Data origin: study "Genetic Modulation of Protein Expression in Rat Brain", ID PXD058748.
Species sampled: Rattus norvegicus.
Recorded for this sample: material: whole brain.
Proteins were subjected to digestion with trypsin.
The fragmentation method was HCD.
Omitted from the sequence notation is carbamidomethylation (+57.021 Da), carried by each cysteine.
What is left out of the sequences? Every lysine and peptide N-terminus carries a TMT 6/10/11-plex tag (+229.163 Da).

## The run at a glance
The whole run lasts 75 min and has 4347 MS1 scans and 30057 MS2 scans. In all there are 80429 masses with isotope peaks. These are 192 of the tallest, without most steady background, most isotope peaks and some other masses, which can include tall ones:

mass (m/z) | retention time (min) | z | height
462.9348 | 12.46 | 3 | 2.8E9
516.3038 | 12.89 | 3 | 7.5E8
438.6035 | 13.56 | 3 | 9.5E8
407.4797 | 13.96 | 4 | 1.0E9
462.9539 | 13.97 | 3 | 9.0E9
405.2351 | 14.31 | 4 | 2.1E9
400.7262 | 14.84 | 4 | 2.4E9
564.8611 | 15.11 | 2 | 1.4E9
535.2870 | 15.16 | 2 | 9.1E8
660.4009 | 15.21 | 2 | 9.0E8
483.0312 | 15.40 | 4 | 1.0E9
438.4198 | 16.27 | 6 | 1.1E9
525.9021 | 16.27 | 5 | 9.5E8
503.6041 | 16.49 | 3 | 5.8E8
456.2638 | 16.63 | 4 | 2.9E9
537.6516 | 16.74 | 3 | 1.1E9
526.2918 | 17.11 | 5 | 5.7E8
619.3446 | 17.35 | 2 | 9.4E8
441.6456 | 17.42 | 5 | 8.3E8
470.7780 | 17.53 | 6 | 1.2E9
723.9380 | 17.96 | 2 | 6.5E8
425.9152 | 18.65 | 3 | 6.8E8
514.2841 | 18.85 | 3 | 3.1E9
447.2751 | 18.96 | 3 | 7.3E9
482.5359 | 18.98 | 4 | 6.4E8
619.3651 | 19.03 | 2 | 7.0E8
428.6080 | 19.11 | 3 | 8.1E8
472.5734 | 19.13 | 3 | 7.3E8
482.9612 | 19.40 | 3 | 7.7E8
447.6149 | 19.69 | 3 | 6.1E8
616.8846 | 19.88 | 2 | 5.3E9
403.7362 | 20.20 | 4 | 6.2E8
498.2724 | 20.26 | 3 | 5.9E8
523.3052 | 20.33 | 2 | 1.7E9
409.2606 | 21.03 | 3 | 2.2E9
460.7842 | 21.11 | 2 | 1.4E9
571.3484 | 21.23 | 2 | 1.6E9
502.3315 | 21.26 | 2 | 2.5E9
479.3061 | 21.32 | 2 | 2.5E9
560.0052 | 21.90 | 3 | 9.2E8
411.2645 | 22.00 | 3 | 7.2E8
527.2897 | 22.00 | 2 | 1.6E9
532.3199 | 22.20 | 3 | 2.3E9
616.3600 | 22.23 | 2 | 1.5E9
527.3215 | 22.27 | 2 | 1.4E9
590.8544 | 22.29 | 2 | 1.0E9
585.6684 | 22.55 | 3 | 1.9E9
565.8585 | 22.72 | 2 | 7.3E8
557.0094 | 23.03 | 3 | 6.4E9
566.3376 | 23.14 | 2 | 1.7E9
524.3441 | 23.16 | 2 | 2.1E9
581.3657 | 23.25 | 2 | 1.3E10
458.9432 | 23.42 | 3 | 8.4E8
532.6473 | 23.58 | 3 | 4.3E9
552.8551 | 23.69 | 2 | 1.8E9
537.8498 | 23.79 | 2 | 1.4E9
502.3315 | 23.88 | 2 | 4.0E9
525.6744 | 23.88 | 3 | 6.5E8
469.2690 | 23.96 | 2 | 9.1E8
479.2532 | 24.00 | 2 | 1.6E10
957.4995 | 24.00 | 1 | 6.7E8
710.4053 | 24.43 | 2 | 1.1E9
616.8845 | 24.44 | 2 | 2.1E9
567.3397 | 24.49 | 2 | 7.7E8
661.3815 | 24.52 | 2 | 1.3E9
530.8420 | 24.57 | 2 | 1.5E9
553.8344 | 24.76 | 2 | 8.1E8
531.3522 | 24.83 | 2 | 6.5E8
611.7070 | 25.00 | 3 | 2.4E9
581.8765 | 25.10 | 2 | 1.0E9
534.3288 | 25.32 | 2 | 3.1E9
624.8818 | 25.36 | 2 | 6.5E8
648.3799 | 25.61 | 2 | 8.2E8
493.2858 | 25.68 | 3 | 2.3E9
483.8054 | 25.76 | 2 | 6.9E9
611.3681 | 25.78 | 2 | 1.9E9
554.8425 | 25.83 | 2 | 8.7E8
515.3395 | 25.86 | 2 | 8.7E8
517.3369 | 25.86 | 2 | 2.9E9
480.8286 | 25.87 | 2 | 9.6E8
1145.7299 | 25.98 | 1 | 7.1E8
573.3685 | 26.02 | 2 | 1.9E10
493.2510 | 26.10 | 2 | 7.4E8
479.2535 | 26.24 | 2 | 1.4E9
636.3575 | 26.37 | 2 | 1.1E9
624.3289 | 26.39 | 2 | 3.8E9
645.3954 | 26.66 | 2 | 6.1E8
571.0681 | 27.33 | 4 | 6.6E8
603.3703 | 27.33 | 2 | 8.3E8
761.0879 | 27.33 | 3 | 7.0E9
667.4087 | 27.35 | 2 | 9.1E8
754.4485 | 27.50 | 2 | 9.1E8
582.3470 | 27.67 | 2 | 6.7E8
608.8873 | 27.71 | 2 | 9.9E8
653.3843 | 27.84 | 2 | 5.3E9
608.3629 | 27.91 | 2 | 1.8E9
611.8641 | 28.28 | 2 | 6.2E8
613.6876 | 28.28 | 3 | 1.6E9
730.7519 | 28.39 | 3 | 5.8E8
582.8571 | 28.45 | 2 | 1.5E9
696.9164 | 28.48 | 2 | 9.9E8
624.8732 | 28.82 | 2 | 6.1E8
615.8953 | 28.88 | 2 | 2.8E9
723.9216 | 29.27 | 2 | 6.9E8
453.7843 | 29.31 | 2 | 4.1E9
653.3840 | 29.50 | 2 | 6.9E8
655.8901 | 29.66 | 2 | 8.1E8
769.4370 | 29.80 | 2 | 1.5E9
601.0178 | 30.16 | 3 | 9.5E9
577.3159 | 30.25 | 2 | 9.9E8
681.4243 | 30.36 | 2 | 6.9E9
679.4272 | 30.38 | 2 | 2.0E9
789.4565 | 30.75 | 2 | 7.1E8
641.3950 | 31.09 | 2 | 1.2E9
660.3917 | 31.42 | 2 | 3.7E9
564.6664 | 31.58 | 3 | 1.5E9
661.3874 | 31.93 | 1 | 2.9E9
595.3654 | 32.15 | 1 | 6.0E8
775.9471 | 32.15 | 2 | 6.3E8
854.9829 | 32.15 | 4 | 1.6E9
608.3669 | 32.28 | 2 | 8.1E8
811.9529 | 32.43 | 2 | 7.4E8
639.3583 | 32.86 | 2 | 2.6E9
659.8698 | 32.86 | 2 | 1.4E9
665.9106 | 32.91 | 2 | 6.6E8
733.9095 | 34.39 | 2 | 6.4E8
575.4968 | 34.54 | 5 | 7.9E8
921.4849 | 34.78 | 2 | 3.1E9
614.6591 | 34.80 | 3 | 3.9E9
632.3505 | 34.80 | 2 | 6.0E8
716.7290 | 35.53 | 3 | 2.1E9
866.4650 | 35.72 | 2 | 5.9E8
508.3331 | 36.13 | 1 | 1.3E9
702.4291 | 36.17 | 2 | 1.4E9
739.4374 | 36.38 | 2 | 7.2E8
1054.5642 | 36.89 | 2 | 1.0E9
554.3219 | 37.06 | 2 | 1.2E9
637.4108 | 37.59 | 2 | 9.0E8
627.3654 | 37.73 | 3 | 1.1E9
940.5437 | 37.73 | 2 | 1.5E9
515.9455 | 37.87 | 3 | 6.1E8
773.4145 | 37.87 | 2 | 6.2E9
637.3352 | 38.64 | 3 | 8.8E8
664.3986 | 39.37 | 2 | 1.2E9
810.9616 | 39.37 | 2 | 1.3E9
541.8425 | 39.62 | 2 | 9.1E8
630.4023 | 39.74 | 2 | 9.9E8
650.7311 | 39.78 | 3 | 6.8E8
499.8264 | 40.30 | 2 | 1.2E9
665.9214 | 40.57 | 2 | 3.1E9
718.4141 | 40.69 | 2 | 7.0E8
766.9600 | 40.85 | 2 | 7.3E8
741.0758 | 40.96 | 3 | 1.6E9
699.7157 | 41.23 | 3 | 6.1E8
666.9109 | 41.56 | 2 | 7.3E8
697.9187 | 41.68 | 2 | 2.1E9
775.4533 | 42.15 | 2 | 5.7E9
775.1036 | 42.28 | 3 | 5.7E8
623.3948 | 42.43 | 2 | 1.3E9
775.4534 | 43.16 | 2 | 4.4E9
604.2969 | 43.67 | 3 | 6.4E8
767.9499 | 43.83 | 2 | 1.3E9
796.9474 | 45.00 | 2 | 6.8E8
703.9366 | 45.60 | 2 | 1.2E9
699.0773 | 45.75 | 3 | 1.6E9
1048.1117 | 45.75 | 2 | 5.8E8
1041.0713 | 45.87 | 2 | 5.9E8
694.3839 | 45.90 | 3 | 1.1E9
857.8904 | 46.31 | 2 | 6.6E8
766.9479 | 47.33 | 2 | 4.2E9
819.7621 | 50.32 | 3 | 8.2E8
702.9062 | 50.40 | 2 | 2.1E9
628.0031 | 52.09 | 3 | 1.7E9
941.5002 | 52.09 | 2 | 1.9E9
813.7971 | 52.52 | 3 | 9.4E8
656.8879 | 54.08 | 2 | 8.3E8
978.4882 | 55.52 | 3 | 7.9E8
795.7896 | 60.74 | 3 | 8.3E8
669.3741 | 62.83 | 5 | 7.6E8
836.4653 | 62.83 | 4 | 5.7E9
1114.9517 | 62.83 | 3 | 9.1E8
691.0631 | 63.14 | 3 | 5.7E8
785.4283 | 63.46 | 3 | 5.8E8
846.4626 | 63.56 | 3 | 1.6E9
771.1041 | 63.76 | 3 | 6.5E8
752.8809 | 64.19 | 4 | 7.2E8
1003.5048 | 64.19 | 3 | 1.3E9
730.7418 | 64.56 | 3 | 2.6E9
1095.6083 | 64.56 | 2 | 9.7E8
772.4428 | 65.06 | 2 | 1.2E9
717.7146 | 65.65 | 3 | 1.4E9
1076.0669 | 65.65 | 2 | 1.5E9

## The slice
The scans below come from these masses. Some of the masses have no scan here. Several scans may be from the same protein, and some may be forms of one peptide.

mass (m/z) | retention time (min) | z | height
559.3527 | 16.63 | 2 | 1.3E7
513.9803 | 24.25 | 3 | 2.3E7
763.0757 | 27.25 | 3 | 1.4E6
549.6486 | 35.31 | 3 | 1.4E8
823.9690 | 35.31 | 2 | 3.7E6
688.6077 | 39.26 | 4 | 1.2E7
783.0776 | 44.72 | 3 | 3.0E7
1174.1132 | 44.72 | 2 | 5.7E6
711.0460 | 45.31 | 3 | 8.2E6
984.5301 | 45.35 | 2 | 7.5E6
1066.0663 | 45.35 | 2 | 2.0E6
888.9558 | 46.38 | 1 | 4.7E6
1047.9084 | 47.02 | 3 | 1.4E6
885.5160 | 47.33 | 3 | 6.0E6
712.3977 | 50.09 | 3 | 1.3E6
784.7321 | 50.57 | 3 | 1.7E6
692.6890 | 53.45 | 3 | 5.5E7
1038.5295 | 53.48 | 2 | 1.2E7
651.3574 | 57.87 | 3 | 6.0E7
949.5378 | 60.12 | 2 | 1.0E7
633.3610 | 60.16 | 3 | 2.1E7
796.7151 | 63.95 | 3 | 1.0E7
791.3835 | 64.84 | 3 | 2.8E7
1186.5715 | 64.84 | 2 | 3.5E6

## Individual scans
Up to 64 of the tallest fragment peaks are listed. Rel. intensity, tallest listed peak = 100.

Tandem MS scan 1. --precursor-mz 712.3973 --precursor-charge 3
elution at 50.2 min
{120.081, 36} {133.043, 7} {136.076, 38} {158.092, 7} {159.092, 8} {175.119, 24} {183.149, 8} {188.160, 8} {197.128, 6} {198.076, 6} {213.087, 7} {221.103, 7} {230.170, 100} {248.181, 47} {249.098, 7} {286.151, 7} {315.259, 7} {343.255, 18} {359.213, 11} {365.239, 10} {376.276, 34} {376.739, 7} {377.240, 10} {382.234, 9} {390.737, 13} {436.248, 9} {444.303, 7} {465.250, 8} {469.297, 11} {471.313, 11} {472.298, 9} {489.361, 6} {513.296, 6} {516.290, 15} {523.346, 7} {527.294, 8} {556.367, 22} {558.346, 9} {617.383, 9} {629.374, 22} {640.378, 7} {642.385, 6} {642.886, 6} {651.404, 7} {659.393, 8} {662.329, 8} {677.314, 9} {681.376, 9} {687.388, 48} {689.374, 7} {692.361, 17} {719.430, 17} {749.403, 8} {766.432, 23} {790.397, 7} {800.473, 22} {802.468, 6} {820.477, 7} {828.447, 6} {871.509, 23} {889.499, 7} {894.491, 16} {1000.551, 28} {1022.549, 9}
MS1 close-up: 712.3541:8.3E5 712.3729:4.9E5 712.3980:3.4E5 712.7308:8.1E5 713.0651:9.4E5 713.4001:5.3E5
Proposed sequence: LQSEIAELQQHLNQVR
Estimated confidence: very high
Could also be: none
Peak annotations: y1-NH3 158.092, y1 175.119, whole tag 230.170, a1 315.259, b1 343.255, b2 471.313, y4 516.290, b3 558.346, y5 629.374, a4 659.393, b4 687.388, y6-NH3 749.403, y6 766.432, b5 800.473, b6 871.509, y7 894.491, b7 1000.551, y8 1022.549

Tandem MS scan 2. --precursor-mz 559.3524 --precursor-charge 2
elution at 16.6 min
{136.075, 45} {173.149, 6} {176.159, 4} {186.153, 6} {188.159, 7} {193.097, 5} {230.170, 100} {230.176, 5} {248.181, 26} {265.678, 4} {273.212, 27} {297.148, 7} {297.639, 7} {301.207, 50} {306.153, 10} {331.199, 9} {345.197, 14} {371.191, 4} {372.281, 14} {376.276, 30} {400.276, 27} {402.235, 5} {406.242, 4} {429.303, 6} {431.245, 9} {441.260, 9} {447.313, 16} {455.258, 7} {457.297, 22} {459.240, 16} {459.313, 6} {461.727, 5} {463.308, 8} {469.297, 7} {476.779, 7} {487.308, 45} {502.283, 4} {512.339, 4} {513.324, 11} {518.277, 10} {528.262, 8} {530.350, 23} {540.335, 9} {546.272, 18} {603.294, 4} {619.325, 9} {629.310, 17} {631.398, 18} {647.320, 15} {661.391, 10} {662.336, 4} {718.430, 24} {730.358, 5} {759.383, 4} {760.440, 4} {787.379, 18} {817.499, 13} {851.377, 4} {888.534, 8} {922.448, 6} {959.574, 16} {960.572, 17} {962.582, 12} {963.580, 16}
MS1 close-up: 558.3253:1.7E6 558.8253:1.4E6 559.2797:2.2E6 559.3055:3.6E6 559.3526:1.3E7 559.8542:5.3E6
Proposed sequence: AVSAPSK
Estimated confidence: low
Could also be: none
Peak annotations: whole tag 230.170, a1 273.212, b1 301.207, a2 372.281, y1 376.276, b2 400.276, a3 459.313, y2 463.308, b3-H2O 469.297, b3 487.308, b4-H2O 540.335, y4 631.398, y5 718.430, y6 817.499

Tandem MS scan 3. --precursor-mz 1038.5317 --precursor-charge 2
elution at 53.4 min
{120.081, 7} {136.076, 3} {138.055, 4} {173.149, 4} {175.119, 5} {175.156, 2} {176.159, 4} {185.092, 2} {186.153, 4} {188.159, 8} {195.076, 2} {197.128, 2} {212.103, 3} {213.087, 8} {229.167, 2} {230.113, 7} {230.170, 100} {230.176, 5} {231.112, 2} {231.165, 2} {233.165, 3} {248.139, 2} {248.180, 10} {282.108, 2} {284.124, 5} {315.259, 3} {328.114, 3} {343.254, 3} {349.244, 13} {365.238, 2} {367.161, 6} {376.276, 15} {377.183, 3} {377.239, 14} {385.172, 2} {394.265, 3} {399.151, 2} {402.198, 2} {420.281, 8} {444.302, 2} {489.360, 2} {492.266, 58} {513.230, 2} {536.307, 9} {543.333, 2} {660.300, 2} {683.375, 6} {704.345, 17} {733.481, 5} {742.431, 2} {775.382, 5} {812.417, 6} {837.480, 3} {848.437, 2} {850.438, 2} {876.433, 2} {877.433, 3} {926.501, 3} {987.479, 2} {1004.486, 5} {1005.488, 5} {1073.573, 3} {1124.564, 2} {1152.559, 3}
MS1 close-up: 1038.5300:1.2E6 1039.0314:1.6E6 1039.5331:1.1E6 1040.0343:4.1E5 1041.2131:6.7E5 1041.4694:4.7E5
Proposed sequence: FDPDATQFIEFCK
Estimated confidence: very high
Could also be: none
Peak annotations: immonium F 120.081, whole tag 230.170, int. PDA 284.124, int. DPD 328.114, a1 349.244, y1 376.276, int. TQF 377.183, b1 377.239, int. PDAT 385.172, int. DPDA 399.151, b2 492.266, int. PDATQ 513.230, y2 536.307, int. PDATQF 660.300, y3 683.375, b4 704.345, b5 775.382, y4 812.417, a6 848.437, b6 876.433, b6 13C 877.433, b7 1004.486, b7 13C 1005.488

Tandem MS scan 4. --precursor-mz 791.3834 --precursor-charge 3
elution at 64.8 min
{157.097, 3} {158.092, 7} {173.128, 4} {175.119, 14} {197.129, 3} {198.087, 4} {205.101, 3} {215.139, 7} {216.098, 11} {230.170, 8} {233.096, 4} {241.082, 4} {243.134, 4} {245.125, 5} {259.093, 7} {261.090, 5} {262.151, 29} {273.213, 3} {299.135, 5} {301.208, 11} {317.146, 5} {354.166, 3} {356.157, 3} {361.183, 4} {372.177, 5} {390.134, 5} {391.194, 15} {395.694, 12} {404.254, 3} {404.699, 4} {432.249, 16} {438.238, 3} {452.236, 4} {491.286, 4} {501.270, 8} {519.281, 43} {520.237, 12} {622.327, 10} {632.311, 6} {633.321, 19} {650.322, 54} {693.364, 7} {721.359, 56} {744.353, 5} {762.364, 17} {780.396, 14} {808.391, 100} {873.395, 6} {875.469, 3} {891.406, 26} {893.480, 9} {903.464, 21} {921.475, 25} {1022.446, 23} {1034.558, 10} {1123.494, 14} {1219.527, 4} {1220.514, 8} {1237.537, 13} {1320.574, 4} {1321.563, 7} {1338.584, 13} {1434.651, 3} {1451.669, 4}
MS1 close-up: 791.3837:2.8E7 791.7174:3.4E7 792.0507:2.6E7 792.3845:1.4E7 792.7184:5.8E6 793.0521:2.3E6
Proposed sequence: AMSMASILTNTMEELEESR
Estimated confidence: very high
Could also be: none
Peak annotations: y1-NH3 158.092, y1 175.119, int. LT-H2O 197.129, int. TN-H2O 198.087, int. TM-CO 205.101, int. LT 215.139, int. TN 216.098, whole tag 230.170, int. TM 233.096, int. EE-H2O 241.082, int. EL 243.134, y2-NH3 245.125, int. EE 259.093, int. ME 261.090, y2 262.151, a1 273.213, int. TNT-H2O 299.135, b1 301.208, int. TNT 317.146, int. EEL-H2O 354.166, int. EEL 372.177, int. MEE 390.134, y3 391.194, a2 404.254, b2 432.249, a3 491.286, b3-H2O 501.270, b3 519.281, y4 520.237, a4 622.327, b4-H2O 632.311, y5 633.321, b4 650.322, a5 693.364, b5 721.359, y6-H2O 744.353, y6 762.364, a6 780.396, b6 808.391, y7-H2O 873.395, y7 891.406, a7 893.480, b7-H2O 903.464, b7 921.475, y8 1022.446, b8 1034.558, y9 1123.494, y10-H2O 1219.527, y10-NH3 1220.514, y10 1237.537, y11-H2O 1320.574, y11-NH3 1321.563, y11 1338.584, y12-NH3 1434.651, y12 1451.669

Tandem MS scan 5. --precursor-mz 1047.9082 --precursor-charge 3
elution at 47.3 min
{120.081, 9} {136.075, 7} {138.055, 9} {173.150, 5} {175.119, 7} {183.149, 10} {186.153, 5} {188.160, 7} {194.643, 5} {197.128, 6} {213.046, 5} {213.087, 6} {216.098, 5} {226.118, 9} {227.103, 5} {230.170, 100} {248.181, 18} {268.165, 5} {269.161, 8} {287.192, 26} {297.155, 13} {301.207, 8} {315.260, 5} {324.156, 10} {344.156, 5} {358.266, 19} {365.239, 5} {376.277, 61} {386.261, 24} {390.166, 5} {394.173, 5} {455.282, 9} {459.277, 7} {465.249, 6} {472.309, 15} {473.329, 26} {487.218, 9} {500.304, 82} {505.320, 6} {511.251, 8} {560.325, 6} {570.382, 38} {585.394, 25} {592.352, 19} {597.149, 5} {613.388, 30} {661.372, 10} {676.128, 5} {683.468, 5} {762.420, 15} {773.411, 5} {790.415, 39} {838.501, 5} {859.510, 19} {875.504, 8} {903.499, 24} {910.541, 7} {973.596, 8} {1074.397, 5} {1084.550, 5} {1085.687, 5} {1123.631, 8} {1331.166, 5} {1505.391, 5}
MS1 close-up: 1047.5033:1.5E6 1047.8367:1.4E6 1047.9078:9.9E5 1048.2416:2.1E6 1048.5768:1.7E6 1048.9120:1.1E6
Proposed sequence: AASTTELPPEYLTSPLSQQSQLPPK
Estimated confidence: high
Could also be: none
Peak annotations: immonium Y 136.075, whole tag 230.170, b1 301.207, int. PPE 324.156, int. SQQ 344.156, y1-H2O 358.266, y1 376.277, int. PEY 390.166, b3 459.277, y2 473.329, int. PPEY 487.218, b4 560.325, y3 570.382, b5 661.372, y4 683.468, a6 762.420, b6 790.415, a7 875.504, b7 903.499

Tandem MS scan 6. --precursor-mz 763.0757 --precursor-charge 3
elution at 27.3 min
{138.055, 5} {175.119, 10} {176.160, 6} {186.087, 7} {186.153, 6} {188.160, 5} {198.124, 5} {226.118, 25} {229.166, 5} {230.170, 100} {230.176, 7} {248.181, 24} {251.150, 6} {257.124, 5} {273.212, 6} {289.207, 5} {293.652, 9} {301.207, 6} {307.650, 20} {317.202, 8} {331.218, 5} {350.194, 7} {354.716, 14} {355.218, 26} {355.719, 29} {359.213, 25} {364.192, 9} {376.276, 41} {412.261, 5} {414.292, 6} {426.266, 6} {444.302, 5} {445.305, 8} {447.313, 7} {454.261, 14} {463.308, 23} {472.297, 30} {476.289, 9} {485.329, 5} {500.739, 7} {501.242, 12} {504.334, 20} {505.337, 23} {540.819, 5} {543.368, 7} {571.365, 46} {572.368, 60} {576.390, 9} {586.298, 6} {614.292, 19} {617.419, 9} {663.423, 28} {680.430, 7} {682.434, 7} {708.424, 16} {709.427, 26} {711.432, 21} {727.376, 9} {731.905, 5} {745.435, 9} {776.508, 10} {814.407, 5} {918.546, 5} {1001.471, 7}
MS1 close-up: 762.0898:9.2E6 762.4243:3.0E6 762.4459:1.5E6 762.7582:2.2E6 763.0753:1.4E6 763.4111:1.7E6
Proposed sequence: SHCLSEGATNPQISLSK
Estimated confidence: very high
Could also be: none
Peak annotations: whole tag 230.170, a1 289.207, b3++ 307.650, b1 317.202, b4++ 364.192, y1 376.276, a2 426.266, b2 454.261, y2 463.308, b7++ 500.739, y3 576.390, a3 586.298, b3 614.292, y4 663.423, b4 727.376, y5 776.508, b5 814.407

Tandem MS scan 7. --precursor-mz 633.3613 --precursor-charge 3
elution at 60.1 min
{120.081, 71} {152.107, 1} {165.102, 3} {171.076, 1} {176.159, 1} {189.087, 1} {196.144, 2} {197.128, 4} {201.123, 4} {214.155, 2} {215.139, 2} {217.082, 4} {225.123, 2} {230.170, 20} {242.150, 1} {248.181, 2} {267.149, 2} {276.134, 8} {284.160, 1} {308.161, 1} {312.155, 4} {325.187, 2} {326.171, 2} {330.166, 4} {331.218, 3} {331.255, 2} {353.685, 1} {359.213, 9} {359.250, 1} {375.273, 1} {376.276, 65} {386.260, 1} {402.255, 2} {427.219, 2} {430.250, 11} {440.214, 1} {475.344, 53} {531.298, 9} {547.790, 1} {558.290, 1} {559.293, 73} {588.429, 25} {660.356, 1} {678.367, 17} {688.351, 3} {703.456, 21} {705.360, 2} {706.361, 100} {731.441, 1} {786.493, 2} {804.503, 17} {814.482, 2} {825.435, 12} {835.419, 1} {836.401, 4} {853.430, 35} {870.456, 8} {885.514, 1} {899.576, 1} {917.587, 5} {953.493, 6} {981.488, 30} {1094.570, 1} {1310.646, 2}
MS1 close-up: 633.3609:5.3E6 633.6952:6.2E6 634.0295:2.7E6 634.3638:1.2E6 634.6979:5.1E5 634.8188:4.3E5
Proposed sequence: EAEFFQLTDLVK
Estimated confidence: very high
Could also be: none
Peak annotations: immonium F 120.081, int. TD-CO 189.087, int. LT-H2O 197.128, int. QL-CO 214.155, int. LT 215.139, int. TD 217.082, whole tag 230.170, int. QL 242.150, int. FQ 276.134, int. LTD-H2O 312.155, int. LTD 330.166, a1 331.218, b1 359.213, y1-NH3 359.250, y1 376.276, a2 402.255, b2 430.250, y2 475.344, a3 531.298, b3 559.293, y3 588.429, a4 678.367, b4-H2O 688.351, y4 703.456, b4 706.361, y5-H2O 786.493, y5 804.503, a5 825.435, b5-H2O 835.419, b5 853.430, y6-H2O 899.576, y6 917.587, a6 953.493, b6 981.488, b7 1094.570, b9 1310.646

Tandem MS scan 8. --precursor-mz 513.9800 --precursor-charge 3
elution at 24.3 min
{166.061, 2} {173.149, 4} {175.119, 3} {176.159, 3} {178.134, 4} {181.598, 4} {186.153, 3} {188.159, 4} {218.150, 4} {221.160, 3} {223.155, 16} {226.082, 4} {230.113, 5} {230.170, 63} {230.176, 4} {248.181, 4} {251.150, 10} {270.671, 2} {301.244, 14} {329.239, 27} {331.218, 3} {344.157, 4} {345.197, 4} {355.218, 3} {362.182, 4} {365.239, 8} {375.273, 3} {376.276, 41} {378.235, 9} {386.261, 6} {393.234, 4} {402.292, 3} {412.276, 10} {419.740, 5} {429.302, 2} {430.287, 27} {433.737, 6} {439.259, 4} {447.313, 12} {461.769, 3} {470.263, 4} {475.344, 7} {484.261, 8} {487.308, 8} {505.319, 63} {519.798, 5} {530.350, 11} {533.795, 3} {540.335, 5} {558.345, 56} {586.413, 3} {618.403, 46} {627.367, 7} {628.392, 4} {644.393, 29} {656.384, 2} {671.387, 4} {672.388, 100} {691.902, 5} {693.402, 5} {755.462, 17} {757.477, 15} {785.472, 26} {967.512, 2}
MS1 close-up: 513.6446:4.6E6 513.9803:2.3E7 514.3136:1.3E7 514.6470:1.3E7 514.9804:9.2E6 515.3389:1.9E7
Proposed sequence: VTQNIHIEK
Estimated confidence: very high
Could also be: none
Peak annotations: int. IH-CO 223.155, int. TQ 230.113, whole tag 230.170, int. IH 251.150, a1 301.244, b1 329.239, int. TQN 344.157, y1 376.276, y4++ 378.235, a2 402.292, b2-H2O 412.276, b2 430.287, b6++ 461.769, y2-H2O 487.308, y2 505.319, a3 530.350, b3-H2O 540.335, b3 558.345, y3 618.403, a4 644.393, b4 672.388, y4 755.462, a5 757.477, b5 785.472

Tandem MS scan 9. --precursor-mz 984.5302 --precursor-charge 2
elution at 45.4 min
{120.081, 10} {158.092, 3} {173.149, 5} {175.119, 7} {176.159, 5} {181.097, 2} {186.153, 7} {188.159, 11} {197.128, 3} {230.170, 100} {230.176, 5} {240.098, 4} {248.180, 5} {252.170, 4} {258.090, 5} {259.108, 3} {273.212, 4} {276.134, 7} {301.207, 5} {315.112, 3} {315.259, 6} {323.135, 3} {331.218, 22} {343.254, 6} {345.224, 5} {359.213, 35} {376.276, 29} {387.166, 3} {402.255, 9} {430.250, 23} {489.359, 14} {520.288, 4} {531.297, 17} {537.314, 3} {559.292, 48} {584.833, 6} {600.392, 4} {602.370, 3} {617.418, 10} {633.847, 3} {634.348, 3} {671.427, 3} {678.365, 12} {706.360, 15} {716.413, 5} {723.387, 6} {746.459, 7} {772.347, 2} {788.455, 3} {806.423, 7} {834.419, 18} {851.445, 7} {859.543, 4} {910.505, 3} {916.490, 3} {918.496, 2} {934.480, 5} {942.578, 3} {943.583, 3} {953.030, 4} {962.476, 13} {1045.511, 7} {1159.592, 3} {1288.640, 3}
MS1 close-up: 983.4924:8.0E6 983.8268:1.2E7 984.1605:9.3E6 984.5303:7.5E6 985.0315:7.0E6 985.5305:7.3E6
Proposed sequence: EAEFQQM(+15.99)LEQLK
Estimated confidence: very high
Could also be: none
Peak annotations: immonium F 120.081, whole tag 230.170, int. FQ 276.134, a1 331.218, b1 359.213, y1 376.276, a2 402.255, b2 430.250, y2 489.359, a3 531.297, b3 559.292, y3-NH3 600.392, y3 617.418, a4 678.365, b4 706.360, y4 746.459, a5 806.423, b5 834.419, y5 859.543, a6 934.480, y6-CH4SO 942.578, b6 962.476, b7-CH4SO 1045.511

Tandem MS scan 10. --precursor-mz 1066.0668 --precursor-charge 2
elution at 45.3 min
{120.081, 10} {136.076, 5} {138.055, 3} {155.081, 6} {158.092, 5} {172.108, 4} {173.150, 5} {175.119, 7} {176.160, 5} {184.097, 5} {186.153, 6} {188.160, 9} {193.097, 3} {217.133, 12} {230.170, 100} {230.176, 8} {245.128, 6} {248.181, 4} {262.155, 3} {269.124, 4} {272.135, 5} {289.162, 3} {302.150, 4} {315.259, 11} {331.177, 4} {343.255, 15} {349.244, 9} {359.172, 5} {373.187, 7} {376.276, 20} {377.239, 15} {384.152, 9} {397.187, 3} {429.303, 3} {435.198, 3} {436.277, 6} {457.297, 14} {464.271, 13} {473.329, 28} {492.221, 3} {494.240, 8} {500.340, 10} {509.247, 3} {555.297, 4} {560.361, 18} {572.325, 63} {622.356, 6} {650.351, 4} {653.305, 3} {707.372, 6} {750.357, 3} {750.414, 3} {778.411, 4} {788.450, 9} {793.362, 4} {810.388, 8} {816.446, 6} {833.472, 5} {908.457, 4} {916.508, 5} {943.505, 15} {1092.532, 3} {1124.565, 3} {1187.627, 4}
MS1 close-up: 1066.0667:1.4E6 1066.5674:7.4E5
Proposed sequence: LNDPFQPFPGNDSPK
Estimated confidence: very high
Could also be: none
Peak annotations: immonium F 120.081, whole tag 230.170, int. PGN 269.124, int. FPG 302.150, a1 315.259, b1 343.255, int. PFQ 373.187, y1 376.276, int. PGND 384.152, a2 429.303, b2 457.297, y2 473.329, b3-NH3 555.297, y3 560.361, b3 572.325, a5 788.450, b5 816.446, y7 943.505, y9 1187.627

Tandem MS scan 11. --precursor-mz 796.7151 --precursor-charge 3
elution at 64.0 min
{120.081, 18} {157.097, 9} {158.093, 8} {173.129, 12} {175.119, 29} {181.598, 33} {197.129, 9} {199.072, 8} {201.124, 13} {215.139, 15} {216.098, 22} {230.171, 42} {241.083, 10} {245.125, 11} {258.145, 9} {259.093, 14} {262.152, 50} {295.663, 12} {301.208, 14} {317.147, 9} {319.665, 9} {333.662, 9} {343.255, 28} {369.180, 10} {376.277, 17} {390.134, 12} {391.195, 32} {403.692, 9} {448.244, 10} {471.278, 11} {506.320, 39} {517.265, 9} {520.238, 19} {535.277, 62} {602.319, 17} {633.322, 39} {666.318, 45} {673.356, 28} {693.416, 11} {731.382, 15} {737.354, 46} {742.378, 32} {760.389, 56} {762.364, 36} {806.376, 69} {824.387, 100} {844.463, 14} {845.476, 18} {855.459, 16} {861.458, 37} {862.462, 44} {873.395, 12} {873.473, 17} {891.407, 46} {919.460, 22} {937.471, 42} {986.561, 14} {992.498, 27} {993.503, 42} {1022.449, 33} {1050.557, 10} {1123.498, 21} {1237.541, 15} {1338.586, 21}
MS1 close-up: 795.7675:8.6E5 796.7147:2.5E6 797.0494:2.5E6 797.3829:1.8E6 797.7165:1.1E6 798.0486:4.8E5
Compared with scan 4, the neutral mass is about 16.00 Da heavier. Shared peaks include that scan's y4, y5, y6, y7, y8, y9, y10 and y11. Moved by the same mass: that scan's b2 to 448.244, b3 to 535.277, b4 to 666.318, b5 to 737.354, b6 to 824.387.
Proposed sequence: AM(+15.99)SMASILTNTMEELEESR
Estimated confidence: very high
Could also be: none
Peak annotations: y1-NH3 158.093, int. SI-CO 173.129, y1 175.119, int. LT-H2O 197.129, int. SI 201.124, int. LT 215.139, int. TN 216.098, whole tag 230.171, int. EE-H2O 241.083, y2-NH3 245.125, int. EE 259.093, y2 262.152, b1 301.208, int. TNT 317.147, int. MEE 390.134, y3 391.195, b2 448.244, b3-CH4SO 471.278, b3-H2O 517.265, y4 520.238, b3 535.277, b4-CH4SO 602.319, y5 633.322, b4 666.318, b5-CH4SO 673.356, b5 737.354, b6-CH4SO 760.389, y6 762.364, b6-H2O 806.376, b6 824.387, y7-H2O 873.395, b7-CH4SO 873.473, y7 891.407, b7-H2O 919.460, b7 937.471, b8-CH4SO 986.561, y8 1022.449, b8 1050.557, y9 1123.498, y10 1237.541, y11 1338.586

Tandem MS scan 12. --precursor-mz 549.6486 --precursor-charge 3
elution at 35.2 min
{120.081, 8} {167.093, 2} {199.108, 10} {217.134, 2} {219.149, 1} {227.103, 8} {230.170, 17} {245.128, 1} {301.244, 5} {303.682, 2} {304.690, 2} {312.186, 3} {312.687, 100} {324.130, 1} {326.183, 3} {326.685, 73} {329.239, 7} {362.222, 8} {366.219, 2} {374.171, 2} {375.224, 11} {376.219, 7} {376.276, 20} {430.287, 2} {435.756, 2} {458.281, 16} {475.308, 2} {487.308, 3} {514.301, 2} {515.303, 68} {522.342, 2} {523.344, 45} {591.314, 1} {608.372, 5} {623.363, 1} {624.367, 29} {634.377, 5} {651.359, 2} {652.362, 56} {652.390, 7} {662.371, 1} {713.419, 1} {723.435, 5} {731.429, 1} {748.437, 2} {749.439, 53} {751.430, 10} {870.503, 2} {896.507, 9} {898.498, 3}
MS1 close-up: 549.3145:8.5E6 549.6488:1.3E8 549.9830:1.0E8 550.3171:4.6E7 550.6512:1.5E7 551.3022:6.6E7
Proposed sequence: VEGHVFPEFK
Estimated confidence: very high
Could also be: none
Peak annotations: immonium F 120.081, int. PE-CO 199.108, int. FP-CO 217.134, int. PE 227.103, whole tag 230.170, int. FP 245.128, a1 301.244, int. EGH 324.130, b4++ 326.685, b1 329.239, y4-H2O++ 366.219, int. FPE 374.171, y4++ 375.224, b5++ 376.219, y1 376.276, a2 430.287, b2 458.281, a3 487.308, b3 515.303, y2 523.344, a4 624.367, y3-H2O 634.377, b4 652.362, y3 652.390, a5 723.435, y4-H2O 731.429, y4 749.439, b5 751.430, a6 870.503, y5 896.507, b6 898.498

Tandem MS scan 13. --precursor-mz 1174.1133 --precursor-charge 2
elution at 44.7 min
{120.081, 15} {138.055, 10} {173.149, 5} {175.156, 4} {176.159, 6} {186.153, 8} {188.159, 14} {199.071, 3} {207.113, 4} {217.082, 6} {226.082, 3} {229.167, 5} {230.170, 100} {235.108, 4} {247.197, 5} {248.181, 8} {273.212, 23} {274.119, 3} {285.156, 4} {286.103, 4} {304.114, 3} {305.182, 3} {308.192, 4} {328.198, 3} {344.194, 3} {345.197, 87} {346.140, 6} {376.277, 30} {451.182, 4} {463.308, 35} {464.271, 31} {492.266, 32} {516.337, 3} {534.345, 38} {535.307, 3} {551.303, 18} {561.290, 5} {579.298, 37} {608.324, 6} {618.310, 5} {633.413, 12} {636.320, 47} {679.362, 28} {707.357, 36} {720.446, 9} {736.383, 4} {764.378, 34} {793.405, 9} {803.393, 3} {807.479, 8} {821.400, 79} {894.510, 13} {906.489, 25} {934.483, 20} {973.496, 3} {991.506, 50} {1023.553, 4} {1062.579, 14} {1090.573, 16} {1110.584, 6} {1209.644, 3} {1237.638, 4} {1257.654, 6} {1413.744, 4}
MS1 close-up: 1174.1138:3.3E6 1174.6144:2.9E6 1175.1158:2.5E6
Proposed sequence: DFSGAGGIGVFSESSSVASK
Estimated confidence: very high
Could also be: none
Peak annotations: immonium F 120.081, int. SE-H2O 199.071, int. FS-CO 207.113, int. SE 217.082, whole tag 230.170, int. FS 235.108, int. GGIG 285.156, int. SES-H2O 286.103, int. SES 304.114, b1 345.197, y1 376.277, int. FSES 451.182, y2 463.308, a2 464.271, b2 492.266, y3-H2O 516.337, y3 534.345, a3 551.303, b3-H2O 561.290, b3 579.298, a4 608.324, b4-H2O 618.310, y4 633.413, b4 636.320, a5 679.362, b5 707.357, y5 720.446, a6 736.383, b6 764.378, a7 793.405, b7-H2O 803.393, y6 807.479, b7 821.400, y7 894.510, a8 906.489, b8 934.483, b9-H2O 973.496, b9 991.506, y8 1023.553, a10 1062.579, b10 1090.573, y9 1110.584, a11 1209.644, b11 1237.638, y10 1257.654, y12 1413.744

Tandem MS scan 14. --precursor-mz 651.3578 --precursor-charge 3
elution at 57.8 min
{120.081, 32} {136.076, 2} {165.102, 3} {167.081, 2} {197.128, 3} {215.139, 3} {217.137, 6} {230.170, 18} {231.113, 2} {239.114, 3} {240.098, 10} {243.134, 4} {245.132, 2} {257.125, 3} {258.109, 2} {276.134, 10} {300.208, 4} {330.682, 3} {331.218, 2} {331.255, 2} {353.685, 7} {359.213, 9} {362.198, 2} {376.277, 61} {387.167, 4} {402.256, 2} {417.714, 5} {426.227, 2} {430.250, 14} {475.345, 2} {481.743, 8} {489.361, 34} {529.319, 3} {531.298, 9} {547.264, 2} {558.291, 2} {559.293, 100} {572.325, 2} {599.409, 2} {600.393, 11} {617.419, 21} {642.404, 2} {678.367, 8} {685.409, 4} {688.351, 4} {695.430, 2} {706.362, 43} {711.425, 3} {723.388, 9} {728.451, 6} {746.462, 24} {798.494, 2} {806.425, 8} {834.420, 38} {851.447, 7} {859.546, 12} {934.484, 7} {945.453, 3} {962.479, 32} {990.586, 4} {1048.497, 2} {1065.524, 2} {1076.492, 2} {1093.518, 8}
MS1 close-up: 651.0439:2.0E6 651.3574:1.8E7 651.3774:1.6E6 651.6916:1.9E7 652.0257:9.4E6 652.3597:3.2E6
Compared with scan 9, the neutral mass is about 15.99 Da lighter. Shared peaks include scan 9's b4, b5, b6, y1, y2, y3, y4 and y5.
Proposed sequence: EAEFQQMLEQLK
Estimated confidence: very high
Could also be: none
Peak annotations: immonium F 120.081, int. LE-CO 215.139, int. ML-CO 217.137, whole tag 230.170, int. EQ-H2O 240.098, int. LE 243.134, int. ML 245.132, int. QQ 257.125, int. EQ 258.109, int. FQ 276.134, a1 331.218, b1 359.213, y1 376.277, a2 402.256, b2 430.250, y2 489.361, a3 531.298, b3 559.293, y3-H2O 599.409, y3-NH3 600.393, y3 617.419, a4 678.367, b4-H2O 688.351, b4 706.362, y4-H2O 728.451, y4 746.462, a5 806.425, b5 834.420, y5 859.546, a6 934.484, b6-NH3 945.453, b6 962.479, y6 990.586, a7 1065.524, b7-NH3 1076.492, b7 1093.518
Probably mixed in: LDNLLLDTEGYVK, 3+, precursor 651.04. Ions: y2 475.345, b3 572.325, b4 685.409, y4 695.430, b5 798.494

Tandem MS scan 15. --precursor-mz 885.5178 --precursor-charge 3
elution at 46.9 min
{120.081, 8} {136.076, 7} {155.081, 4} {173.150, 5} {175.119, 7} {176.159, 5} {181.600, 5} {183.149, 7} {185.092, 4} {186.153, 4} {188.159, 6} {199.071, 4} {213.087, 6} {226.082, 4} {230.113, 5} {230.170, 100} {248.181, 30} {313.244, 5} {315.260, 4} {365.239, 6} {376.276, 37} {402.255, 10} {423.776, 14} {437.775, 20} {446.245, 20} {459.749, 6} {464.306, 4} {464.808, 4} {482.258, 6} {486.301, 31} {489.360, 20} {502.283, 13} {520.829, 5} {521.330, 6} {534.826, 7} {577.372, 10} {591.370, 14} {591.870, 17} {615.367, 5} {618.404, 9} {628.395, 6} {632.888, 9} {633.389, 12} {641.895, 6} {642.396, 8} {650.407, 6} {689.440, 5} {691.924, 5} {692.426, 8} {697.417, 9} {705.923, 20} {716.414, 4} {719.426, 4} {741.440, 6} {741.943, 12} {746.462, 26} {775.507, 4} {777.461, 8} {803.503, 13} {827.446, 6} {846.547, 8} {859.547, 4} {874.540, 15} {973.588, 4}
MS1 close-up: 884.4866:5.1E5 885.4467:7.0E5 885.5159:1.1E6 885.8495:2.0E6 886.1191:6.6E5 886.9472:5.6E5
Proposed sequence: TDKAPPLTQAAENIGAELK
Estimated confidence: very high
Could also be: none
Peak annotations: int. TQ 230.113, whole tag 230.170, y1 376.276, b3++ 402.255, b4++ 437.775, b2 446.245, b5++ 486.301, y2 489.360, b6++ 534.826, b7++ 591.370, b7++ 13C 591.870, y3 618.404, b8-H2O++ 632.888, b8-H2O++ 13C 633.389, b8++ 641.895, b8++ 13C 642.396, y4 689.440, b9++ 705.923, b10++ 741.440, y5 746.462, a3 775.507, b3 803.503, a4 846.547, y6 859.547, b4 874.540, y7 973.588

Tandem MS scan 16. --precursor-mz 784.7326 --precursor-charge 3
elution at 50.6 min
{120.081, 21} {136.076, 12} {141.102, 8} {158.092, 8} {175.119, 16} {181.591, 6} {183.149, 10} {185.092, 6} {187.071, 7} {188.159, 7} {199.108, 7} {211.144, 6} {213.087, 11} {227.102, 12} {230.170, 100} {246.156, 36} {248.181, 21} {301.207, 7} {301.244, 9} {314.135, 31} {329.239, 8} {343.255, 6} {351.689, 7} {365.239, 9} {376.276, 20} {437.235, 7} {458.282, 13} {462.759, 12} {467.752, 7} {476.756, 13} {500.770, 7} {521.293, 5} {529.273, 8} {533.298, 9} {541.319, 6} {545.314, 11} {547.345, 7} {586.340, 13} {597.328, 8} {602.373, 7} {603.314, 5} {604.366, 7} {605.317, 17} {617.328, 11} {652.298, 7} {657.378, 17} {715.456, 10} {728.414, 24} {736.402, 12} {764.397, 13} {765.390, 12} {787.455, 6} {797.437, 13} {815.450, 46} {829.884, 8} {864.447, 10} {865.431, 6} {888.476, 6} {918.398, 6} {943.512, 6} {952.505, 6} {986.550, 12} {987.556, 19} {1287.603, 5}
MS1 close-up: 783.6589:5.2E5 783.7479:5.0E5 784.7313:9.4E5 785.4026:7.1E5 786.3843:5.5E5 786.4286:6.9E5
Proposed sequence: LDQAASHLQQLMEEAPDAR
Estimated confidence: very high
Could also be: none
Peak annotations: y1-NH3 158.092, y1 175.119, whole tag 230.170, y2 246.156, b1 343.255, b2 458.282, b7-H2O++ 467.752, b7++ 476.756, y5 529.273, b8++ 533.298, b3 586.340, b9++ 597.328, b4 657.378, b5 728.414, a6 787.455, b6-H2O 797.437, b6 815.450, y8 918.398, b7 952.505, y11 1287.603

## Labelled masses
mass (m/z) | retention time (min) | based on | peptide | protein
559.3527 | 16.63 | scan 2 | AVSAPSK (uncertain) | Tiam1, if the peptide is right
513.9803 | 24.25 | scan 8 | VTQNIHIEK | Tiam1
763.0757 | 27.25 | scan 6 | SHCLSEGATNPQISLSK | Tiam1
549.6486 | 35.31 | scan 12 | VEGHVFPEFK | Hgs
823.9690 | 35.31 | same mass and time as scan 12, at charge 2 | VEGHVFPEFK | Hgs
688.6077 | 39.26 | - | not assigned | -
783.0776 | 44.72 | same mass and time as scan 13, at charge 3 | DFSGAGGIGVFSESSSVASK | Scn2a
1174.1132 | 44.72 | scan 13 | DFSGAGGIGVFSESSSVASK | Scn2a
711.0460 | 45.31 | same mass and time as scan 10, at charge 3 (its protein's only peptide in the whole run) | LNDPFQPFPGNDSPK | Eps15 (rests on one peptide)
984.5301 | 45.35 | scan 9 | EAEFQQM(+15.99)LEQLK | Scn2a (or a close relative)
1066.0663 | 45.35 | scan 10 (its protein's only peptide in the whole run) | LNDPFQPFPGNDSPK | Eps15 (rests on one peptide)
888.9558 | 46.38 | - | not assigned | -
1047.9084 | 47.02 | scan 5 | AASTTELPPEYLTSPLSQQSQLPPK | Hgs
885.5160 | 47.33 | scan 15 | TDKAPPLTQAAENIGAELK | Slc30a9
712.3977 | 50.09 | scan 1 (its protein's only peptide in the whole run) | LQSEIAELQQHLNQVR | Unc13b (or a close relative) (rests on one peptide)
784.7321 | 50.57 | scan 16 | LDQAASHLQQLMEEAPDAR | Vars2
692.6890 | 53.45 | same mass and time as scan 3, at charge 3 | FDPDATQFIEFCK | Scn2a (or a close relative)
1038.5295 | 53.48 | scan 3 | FDPDATQFIEFCK | Scn2a (or a close relative)
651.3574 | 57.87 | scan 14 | EAEFQQMLEQLK | Scn2a (or a close relative)
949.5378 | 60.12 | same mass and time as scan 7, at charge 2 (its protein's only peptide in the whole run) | EAEFFQLTDLVK | Kctd8 (rests on one peptide)
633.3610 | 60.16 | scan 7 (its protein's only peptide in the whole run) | EAEFFQLTDLVK | Kctd8 (rests on one peptide)
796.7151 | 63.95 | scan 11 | AM(+15.99)SMASILTNTMEELEESR | Scn2a
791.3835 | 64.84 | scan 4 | AMSMASILTNTMEELEESR | Scn2a
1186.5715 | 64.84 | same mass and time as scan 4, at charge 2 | AMSMASILTNTMEELEESR | Scn2a

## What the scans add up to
- Scans 3, 4, 9, 11, 13 and 14: 4 peptides of Sodium channel protein type 2 subunit alpha (Scn2a, P04775). These scans cover residues 443-454, 473-492, 704-722 and 1805-1817 of its 2005 residues. 2 of the peptides could also come from a close relative.
- Scans 5 and 12: 2 peptides of Hepatocyte growth factor-regulated tyrosine kinase substrate (Hgs, Q9JJ50). These scans cover residues 137-146 and 227-251 of its 776 residues.
- Scans 6 and 8: 2 peptides of TIAM Rac1 associated GEF 1 (Tiam1, A0ABK0LCY7). These scans cover residues 312-328 and 860-868 of its 1609 residues. Scan 2 may belong here too.